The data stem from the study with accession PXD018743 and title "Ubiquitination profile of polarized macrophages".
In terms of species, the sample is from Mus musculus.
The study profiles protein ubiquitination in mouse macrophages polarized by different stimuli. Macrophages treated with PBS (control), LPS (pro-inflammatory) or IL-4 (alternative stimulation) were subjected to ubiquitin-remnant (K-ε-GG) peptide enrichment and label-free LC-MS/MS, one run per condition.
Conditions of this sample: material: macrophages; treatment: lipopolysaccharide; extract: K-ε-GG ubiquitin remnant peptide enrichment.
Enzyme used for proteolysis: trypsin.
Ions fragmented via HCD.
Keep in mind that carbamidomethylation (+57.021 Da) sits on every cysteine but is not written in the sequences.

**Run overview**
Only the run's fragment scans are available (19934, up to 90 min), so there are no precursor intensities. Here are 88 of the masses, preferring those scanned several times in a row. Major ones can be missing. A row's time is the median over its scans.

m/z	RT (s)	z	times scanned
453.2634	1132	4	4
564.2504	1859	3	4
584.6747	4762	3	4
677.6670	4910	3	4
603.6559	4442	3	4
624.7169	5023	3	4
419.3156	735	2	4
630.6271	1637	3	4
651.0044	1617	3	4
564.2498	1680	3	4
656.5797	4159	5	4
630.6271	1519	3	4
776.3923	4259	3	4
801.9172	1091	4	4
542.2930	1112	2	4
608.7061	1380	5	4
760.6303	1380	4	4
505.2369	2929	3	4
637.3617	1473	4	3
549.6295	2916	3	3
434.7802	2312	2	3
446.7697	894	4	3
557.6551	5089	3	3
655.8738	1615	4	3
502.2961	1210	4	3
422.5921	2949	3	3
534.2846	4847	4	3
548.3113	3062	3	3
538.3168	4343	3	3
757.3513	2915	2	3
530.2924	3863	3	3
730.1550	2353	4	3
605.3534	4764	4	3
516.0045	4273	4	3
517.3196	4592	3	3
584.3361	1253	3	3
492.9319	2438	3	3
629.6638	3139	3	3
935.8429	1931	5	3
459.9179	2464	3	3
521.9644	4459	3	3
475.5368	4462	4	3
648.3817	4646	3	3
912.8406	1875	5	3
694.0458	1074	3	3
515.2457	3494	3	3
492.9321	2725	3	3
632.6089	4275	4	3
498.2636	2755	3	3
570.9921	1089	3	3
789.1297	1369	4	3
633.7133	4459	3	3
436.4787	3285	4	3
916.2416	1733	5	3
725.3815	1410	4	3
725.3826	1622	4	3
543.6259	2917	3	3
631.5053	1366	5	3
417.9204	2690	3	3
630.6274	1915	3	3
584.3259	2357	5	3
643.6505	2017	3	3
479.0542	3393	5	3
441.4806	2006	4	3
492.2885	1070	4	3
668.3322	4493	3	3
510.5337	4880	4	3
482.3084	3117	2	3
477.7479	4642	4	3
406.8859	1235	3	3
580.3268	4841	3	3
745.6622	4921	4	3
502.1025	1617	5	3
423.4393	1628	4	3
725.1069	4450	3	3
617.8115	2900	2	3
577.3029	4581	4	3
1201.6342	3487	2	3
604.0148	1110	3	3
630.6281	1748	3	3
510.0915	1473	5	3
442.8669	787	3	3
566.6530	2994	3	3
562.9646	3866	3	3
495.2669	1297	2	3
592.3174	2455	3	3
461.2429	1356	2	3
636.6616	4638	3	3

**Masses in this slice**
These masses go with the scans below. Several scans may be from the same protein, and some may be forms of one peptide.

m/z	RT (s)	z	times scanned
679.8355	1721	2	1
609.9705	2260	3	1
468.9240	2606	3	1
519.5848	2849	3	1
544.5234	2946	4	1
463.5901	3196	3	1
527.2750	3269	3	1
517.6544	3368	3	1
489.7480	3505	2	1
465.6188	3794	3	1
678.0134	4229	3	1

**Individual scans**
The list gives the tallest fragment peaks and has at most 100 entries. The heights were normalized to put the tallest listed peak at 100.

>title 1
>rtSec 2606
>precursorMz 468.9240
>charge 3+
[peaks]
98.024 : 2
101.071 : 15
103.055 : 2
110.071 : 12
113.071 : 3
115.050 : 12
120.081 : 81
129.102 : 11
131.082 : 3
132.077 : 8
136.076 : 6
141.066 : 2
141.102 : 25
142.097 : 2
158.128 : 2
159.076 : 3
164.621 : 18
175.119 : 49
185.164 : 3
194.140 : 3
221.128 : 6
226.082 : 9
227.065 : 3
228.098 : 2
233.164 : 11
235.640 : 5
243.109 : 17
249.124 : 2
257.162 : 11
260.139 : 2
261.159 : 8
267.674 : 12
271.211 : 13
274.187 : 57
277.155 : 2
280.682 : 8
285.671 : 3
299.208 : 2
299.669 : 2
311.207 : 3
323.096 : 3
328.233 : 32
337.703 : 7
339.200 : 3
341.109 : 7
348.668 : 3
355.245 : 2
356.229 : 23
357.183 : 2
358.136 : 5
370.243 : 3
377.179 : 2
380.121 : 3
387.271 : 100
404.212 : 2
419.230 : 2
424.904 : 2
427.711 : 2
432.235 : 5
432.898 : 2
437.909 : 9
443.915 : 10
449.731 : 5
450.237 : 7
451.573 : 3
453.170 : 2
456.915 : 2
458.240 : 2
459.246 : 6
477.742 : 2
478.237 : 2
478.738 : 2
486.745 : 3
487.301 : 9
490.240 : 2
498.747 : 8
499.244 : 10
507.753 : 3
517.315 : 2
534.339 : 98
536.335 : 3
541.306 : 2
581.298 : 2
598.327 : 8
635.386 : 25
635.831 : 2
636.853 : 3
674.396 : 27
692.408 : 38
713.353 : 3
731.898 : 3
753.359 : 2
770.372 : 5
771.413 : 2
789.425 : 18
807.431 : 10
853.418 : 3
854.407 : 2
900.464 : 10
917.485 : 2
Fragment assignments: 387.271 y3, 534.339 y4, 120.081 Imm-F, 274.187 y2, 175.119 y1, 692.408 y6, 328.233 a2, 674.396 y6-H2O, 635.386 y5, 356.229 b2, 789.425 y7-H2O, 243.109 int NQ, 101.071 Imm-Q, 267.674 y4(2+), 233.164 int FL-CO, 257.162 y2-NH3, 807.431 y7, 261.159 int FL, 598.327 b4, 337.703 y6-H2O(2+), 221.128 int TF-CO, 459.246 y8-H2O(2+), 235.640 b3(2+), 358.136 int NQD, 770.372 b6, 370.243 y3-NH3, 159.076 int GT, 348.668 b5-NH3(2+), 194.140 y3(2+), 713.353 b5, 853.418 b7-H2O, 131.082 int GT-CO, 339.200 b2-NH3, 581.298 b4-NH3, 917.485 y8-H2O, 517.315 y4-NH3, 249.124 int TF, 299.669 b4(2+), 141.066 int GT-H2O, 753.359 b6-NH3, 377.179 b6-NH3(2+), 854.407 b7-NH3, 357.183 b5(2+), 419.230 int GTFL
Match: K[GG]INQDGTFLVR
Posterior probability: 0.99
Protein: Lymphocyte cytosolic protein 2 (Lcp2, Q60787)

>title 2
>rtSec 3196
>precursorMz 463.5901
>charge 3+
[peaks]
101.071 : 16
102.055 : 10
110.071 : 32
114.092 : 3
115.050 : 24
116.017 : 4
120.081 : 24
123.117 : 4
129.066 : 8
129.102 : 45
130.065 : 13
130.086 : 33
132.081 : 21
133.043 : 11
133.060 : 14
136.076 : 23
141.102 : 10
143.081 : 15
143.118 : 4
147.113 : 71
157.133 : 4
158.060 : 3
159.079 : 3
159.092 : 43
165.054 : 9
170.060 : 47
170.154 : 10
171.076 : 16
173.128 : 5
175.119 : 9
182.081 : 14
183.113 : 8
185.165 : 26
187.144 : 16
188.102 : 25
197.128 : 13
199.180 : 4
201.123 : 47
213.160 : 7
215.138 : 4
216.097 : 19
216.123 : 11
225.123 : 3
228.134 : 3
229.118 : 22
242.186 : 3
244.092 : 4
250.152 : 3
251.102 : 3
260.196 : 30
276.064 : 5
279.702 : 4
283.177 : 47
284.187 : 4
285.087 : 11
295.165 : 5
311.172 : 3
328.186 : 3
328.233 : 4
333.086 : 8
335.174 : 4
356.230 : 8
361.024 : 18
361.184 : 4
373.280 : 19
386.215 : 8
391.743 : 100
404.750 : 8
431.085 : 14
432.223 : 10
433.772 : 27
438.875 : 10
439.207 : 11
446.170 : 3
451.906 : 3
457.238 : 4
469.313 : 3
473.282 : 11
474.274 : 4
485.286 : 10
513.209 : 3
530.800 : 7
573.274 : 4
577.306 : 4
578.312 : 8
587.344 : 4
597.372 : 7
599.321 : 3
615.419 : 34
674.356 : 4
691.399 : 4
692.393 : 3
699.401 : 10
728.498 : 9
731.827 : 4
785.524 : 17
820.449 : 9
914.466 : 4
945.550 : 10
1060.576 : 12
Fragment assignments: 147.113 y1, 129.102 y1-H2O, 615.419 y4, 130.086 y1-NH3, 260.196 y2, 188.102 a2, 216.097 b2, 373.280 y3, 785.524 y6, 187.144 y3(2+), 1060.576 y8, 133.043 Imm-C(cam), 473.282 y7(2+), 945.550 y7, 728.498 y5, 333.086 int DCG, 530.800 y8(2+), 587.344 y9(2+), 311.172 b3-H2O, 469.313 int LK[GG]I, 446.170 int LDCG, 242.186 y2-H2O
Match: NTLDCGLK[GG]ILK
Posterior probability: 0.99
Protein: Tricarboxylate transport protein, mitochondrial (Slc25a1, Q8JZU2)

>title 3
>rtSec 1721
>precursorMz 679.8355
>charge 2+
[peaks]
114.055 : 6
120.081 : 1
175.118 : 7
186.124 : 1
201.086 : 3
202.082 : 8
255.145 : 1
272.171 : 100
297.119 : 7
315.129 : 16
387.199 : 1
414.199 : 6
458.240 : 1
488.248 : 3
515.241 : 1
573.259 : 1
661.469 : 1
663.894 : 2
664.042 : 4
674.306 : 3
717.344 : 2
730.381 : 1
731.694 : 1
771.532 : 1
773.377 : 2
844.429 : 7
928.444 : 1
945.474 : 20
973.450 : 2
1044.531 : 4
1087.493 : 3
Fragment assignments: 272.171 y2, 945.474 y7, 315.129 b3, 202.082 int SN, 297.119 b3-H2O, 844.429 y6, 175.118 y1, 414.199 b4, 114.055 b1, 1044.531 y8, 201.086 b2, 488.248 y4, 1087.493 b9, 730.381 y5, 515.241 b5, 928.444 y7-NH3, 573.259 int NK[GG]TD, 255.145 y2-NH3, 387.199 y3
Match: [Acetyl]-ASNVTNK[GG]TDPR
Posterior probability: 0.99
Protein: Heterogeneous nuclear ribonucleoproteins C1/C2 (Hnrnpc, Q9Z204)

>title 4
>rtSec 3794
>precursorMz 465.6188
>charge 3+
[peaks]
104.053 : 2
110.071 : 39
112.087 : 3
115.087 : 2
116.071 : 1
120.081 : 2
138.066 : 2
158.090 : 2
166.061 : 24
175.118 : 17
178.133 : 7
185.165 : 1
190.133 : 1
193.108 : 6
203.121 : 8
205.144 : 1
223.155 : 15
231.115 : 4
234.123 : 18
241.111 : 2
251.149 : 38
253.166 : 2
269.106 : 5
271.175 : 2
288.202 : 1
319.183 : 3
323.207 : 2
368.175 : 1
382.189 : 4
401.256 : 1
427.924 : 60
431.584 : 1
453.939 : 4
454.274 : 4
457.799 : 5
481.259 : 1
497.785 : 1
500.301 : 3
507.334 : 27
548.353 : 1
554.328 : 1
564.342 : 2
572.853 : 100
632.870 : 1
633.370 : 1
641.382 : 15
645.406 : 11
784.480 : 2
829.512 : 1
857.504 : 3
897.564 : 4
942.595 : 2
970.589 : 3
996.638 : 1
Fragment assignments: 572.853 y9(2+), 427.924 y10(3+), 110.071 Imm-H, 251.149 b2, 507.334 y8(2+), 175.118 y1, 223.155 a2, 641.382 y10(2+), 645.406 y5, 203.121 int MV-CO, 269.106 int HM, 457.799 y7(2+), 382.189 b3, 897.564 y7-NH3, 231.115 int MV, 112.087 Imm-R-NH3, 500.301 int MVLR, 323.207 y5(2+), 120.081 Imm-F, 158.090 y1-NH3, 104.053 Imm-M, 564.342 y9-NH3(2+), 271.175 y2-NH3, 241.111 int HM-CO, 784.480 y6-NH3, 633.370 y10-NH3(2+) M+1, 497.785 b8(2+), 368.175 int HMV, 288.202 y2, 481.259 b4, 996.638 y8-NH3, 554.328 b9(2+), 632.870 y10-NH3(2+), 548.353 y4, 401.256 y6(2+)
Match: LHMVLRPFLLR
Posterior probability: 0.99
Protein: SWI/SNF-related matrix-associated actin-dependent regulator of chromatin subfamily A member 5 (Smarca5, Q91ZW3)

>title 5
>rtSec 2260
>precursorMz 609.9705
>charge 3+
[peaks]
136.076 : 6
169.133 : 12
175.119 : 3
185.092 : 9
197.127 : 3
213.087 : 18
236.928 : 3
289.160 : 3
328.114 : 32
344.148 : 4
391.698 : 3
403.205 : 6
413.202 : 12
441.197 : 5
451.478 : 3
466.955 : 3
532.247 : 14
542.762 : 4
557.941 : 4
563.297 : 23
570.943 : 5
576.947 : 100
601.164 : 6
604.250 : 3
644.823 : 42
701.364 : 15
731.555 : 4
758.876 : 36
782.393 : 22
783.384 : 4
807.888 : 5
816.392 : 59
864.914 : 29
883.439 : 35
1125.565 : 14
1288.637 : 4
Fragment assignments: 576.947 y13(3+), 816.392 y12(2+), 644.823 y9(2+), 758.876 y11(2+), 883.439 y7, 328.114 int PDD, 864.914 y13(2+), 563.297 y8(2+), 782.393 y6, 213.087 int PD, 701.364 y10(2+), 532.247 y4, 1125.565 y8, 169.133 a2, 185.092 int PD-CO, 136.076 Imm-Y, 403.205 y3, 807.888 y12-NH3(2+), 441.197 int PDDI, 344.148 int DDI, 1288.637 y9, 175.119 y1, 289.160 y2, 391.698 y6(2+), 197.127 b2
Match: VPDDIYK[GG]THLENNR
Posterior probability: 0.99
Protein: 26S proteasome non-ATPase regulatory subunit 2 (Psmd2, Q8VDM4)

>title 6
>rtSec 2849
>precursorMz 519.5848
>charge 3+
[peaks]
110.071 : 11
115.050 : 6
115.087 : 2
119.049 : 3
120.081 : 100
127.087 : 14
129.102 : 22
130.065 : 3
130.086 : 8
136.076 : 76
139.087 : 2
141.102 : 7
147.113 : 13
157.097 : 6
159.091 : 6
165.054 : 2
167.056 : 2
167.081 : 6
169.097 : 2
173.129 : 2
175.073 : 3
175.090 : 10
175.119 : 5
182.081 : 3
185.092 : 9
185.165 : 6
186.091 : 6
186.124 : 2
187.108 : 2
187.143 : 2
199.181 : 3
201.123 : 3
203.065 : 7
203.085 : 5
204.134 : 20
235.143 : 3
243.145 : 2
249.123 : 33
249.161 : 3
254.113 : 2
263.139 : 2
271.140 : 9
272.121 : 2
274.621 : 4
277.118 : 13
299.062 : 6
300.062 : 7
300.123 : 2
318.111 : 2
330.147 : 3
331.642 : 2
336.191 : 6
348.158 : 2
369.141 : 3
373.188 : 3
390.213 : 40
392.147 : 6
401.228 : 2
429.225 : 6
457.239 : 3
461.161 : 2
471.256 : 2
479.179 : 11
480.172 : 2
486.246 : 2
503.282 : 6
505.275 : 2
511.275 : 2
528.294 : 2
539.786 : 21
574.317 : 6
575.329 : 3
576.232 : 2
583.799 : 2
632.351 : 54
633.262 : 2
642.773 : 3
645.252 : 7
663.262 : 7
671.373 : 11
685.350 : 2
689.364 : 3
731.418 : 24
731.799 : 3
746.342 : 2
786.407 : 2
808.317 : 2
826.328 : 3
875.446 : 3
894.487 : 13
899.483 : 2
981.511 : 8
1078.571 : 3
Fragment assignments: 120.081 Imm-F, 136.076 Imm-Y, 632.351 y4, 390.213 y3, 249.123 a2, 731.418 y5, 129.102 y1-H2O, 539.786 y8(2+), 204.134 y2, 277.118 b2, 894.487 y6, 147.113 y1, 479.179 b4, 185.092 int SP, 130.086 y1-NH3, 981.511 y7, 663.262 b6, 645.252 b6-H2O, 203.065 int DS, 392.147 b3, 159.091 Imm-W, 157.097 int SP-CO, 167.081 int SP-H2O, 429.225 int K[GG]W, 175.073 int DS-CO, 330.147 int PSY-H2O, 1078.571 y8, 826.328 b7, 689.364 int PSYVK[GG], 235.143 int YV-CO, 875.446 int PSYVK[GG]W, 373.188 y3-NH3, 186.124 y2-H2O, 528.294 int VK[GG]W, 808.317 b7-H2O, 263.139 int YV, 486.246 int K[GG]WG, 348.158 int PSY, 401.228 int K[GG]W-CO, 505.275 int YVK[GG], 461.161 b4-H2O, 576.232 b5, 187.108 y2-NH3
Match: FEDSPSYVK[GG]WGK
Posterior probability: 0.99
Protein: SWI/SNF-related matrix-associated actin-dependent regulator of chromatin subfamily A member 5 (Smarca5, Q91ZW3)

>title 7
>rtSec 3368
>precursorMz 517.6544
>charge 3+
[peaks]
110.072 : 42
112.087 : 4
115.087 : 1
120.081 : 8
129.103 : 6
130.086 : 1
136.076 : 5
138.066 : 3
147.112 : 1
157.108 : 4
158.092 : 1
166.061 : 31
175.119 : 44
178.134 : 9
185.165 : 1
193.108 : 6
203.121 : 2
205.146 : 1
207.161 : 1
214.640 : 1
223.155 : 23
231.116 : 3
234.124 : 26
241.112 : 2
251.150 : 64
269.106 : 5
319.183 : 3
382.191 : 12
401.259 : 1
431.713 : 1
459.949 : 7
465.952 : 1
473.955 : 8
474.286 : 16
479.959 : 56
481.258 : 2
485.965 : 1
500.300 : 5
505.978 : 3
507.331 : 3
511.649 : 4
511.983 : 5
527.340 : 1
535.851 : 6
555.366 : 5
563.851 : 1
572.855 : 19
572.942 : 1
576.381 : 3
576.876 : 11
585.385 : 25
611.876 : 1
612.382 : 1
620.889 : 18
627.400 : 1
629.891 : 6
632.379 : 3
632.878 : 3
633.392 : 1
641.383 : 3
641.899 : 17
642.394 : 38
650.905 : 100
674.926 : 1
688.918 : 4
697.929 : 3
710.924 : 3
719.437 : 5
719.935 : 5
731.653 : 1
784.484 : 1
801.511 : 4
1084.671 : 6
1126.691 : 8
Compared with scan 4, this peptide measures about 156.11 Da heavier. Shared peaks include that scan's b2, b3, b4 and y1. Shifted by that mass, divided by the ion's charge: that scan's y5 to 801.511 (y6 here), y5(2+) to 401.259 (y6(2+) here), y7(2+) to 535.851 (y8(2+) here), y8(2+) to 585.385 (y9(2+) here), y9(2+) to 650.905 (y10(2+) here).
Fragment assignments: 650.905 y10(2+), 251.150 b2, 479.959 y11(3+), 175.119 y1, 110.072 Imm-H, 642.394 y10-NH3(2+), 585.385 y9(2+), 223.155 a2, 382.191 b3, 576.876 y9-NH3(2+), 120.081 Imm-F, 535.851 y8(2+), 719.935 y11(2+) M+1, 500.300 int MVLR, 719.437 y11(2+), 511.983 prec-NH3(3+), 269.106 int HM, 112.087 Imm-R-NH3, 157.108 y1-H2O, 688.918 b11(2+), 801.511 y6, 511.649 prec-H2O(3+), 231.116 int MV, 710.924 y11-NH3(2+), 241.112 int HM-CO, 203.121 int MV-CO, 481.258 b4, 158.092 y1-NH3, 527.340 y8-NH3(2+), 401.259 y6(2+), 627.400 int PFLLR, 784.484 y6-NH3
Match: LHMVLRPFLLRR
Posterior probability: 0.99
Protein: SWI/SNF-related matrix-associated actin-dependent regulator of chromatin subfamily A member 5 (Smarca5, Q91ZW3)

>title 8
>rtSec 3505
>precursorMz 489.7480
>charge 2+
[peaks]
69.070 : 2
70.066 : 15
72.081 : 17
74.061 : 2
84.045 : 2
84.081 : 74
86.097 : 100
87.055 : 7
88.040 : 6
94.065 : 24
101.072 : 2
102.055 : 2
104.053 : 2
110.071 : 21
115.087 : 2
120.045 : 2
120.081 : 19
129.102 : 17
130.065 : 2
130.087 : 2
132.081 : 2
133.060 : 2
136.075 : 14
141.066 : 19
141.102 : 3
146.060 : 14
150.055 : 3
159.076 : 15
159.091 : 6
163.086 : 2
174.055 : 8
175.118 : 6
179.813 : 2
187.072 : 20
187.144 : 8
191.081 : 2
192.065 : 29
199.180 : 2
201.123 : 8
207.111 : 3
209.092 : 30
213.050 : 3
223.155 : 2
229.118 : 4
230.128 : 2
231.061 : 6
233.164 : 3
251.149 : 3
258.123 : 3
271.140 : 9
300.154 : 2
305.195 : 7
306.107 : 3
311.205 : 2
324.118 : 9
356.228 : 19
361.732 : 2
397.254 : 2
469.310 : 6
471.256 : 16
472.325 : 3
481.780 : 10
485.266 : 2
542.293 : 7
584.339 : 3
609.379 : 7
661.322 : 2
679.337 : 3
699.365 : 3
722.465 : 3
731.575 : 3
Fragment assignments: no assignments
Match: not identified

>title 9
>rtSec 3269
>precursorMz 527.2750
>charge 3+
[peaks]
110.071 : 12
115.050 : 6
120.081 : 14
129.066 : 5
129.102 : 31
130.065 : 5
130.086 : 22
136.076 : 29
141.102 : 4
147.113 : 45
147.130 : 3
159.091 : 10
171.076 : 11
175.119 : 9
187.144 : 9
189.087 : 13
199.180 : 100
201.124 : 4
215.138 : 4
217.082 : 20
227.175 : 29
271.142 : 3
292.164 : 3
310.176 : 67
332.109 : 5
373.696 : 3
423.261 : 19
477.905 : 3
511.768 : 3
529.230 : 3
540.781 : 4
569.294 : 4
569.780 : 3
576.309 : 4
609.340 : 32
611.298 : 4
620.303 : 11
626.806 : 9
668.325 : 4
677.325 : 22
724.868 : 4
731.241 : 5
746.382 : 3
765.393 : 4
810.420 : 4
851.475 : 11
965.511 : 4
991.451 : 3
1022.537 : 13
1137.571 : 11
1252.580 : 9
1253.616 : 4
Fragment assignments: 199.180 a2, 310.176 y2, 147.113 y1, 609.340 y4, 129.102 y1-H2O, 227.175 b2, 136.076 Imm-Y, 130.086 y1-NH3, 677.325 y10(2+), 217.082 int TD, 423.261 y3, 1022.537 y7, 189.087 int TD-CO, 851.475 y5, 1137.571 y8, 159.091 Imm-W, 1252.580 y9, 187.144 int LT-CO, 626.806 y9(2+), 332.109 int TDD, 668.325 y10-H2O(2+), 569.294 y8(2+), 724.868 y11-H2O(2+), 1253.616 b10-NH3, 215.138 int LT, 965.511 y6, 292.164 y2-H2O, 511.768 y7(2+)
Match: LLTDDGNK[GG]WLYK
Posterior probability: 0.99
Protein: 26S proteasome non-ATPase regulatory subunit 2 (Psmd2, Q8VDM4)

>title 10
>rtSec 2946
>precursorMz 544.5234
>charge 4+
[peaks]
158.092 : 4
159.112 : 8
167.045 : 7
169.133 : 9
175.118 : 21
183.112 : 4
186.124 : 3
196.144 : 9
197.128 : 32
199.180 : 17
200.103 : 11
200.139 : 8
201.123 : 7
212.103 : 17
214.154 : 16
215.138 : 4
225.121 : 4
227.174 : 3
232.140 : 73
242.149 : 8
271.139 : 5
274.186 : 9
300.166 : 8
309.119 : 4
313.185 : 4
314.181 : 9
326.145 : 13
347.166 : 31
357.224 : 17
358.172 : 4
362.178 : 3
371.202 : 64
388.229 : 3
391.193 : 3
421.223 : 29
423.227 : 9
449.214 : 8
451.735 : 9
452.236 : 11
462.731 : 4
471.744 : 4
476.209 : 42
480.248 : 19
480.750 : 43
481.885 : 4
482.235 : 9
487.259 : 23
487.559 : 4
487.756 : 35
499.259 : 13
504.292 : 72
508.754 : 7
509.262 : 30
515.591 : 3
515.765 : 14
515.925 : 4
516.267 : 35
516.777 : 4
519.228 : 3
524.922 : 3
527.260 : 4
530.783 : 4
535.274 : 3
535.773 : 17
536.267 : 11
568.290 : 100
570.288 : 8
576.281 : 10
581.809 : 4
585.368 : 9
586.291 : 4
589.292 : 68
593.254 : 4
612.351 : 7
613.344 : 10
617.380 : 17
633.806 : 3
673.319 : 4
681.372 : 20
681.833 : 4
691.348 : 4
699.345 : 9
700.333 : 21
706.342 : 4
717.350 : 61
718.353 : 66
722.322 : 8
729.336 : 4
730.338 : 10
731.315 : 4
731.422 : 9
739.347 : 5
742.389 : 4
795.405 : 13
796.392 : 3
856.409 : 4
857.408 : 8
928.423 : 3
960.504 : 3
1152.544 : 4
Fragment assignments: 568.290 y4, 504.292 y4-CH4SO, 421.223 y3, 175.118 y1, 681.372 y5, 357.224 y3-CH4SO, 214.154 a2, 576.281 b9-H2O(2+), 731.422 y6-CH4SO, 274.186 y2, 242.149 b2, 739.347 b12-NH3(2+), 1152.544 b9-NH3, 225.121 b2-NH3, 158.092 y1-NH3, 313.185 b3, 681.833 b11-H2O(2+), 586.291 b5-H2O, 362.178 b6-H2O(2+)
Match: QLAQYHAK[GG]DPNNLFM[Oxidation]VR
Posterior probability: 0.99
Protein: 26S proteasome non-ATPase regulatory subunit 2 (Psmd2, Q8VDM4)

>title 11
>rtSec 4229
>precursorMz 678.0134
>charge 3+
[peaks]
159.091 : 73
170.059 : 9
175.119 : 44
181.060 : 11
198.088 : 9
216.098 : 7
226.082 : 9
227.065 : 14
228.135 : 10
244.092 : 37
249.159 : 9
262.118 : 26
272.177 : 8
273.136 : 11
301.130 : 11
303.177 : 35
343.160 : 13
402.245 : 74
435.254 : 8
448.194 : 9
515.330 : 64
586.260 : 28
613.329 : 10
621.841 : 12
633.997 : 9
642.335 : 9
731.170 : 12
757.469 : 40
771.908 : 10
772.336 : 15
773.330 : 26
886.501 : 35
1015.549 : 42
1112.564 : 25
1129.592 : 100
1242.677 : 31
Fragment assignments: 1129.592 y8, 402.245 y3, 159.091 Imm-W, 515.330 y4, 175.119 y1, 1015.549 y7, 757.469 y5, 244.092 b2, 303.177 y2, 886.501 y6, 1242.677 y9, 586.260 b5-H2O, 773.330 b6-NH3, 262.118 int FN, 1112.564 y8-NH3, 772.336 b6-H2O, 227.065 b2-NH3, 343.160 b3, 621.841 y9(2+), 301.130 int NW, 273.136 int NW-CO, 613.329 y9-NH3(2+), 771.908 y11(2+), 228.135 int LN, 226.082 b2-H2O, 448.194 int FNW, 216.098 a2
Match: QDVFNWLNEEK[GG]IVQR
Posterior probability: 0.99
Protein: Serine/threonine-protein phosphatase 6 regulatory subunit 1 (Ppp6r1, Q7TSI3)

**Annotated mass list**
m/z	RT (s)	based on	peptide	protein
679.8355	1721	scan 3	[Acetyl]-ASNVTNK[GG]TDPR	Hnrnpc
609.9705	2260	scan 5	VPDDIYK[GG]THLENNR	Psmd2
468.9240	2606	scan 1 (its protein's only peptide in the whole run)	K[GG]INQDGTFLVR	Lcp2 (rests on one peptide)
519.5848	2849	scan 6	FEDSPSYVK[GG]WGK	Smarca5
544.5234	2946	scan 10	QLAQYHAK[GG]DPNNLFM[Oxidation]VR	Psmd2
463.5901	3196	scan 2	NTLDCGLK[GG]ILK	Slc25a1
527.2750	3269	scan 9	LLTDDGNK[GG]WLYK	Psmd2
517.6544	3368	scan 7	LHMVLRPFLLRR	Smarca5
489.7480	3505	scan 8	no label	-
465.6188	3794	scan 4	LHMVLRPFLLR	Smarca5
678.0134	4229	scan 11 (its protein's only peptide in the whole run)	QDVFNWLNEEK[GG]IVQR	Ppp6r1 (rests on one peptide)

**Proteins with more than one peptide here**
- Scans 4, 6 and 7: 3 peptides of SWI/SNF-related matrix-associated actin-dependent regulator of chromatin subfamily A member 5 (Smarca5, Q91ZW3). These scans cover residues 167-178 and 383-394 of its 1051 residues.
- Scans 5, 9 and 10: 3 peptides of 26S proteasome non-ATPase regulatory subunit 2 (Psmd2, Q8VDM4). These scans cover residues 344-357, 390-401 and 747-763 of its 908 residues.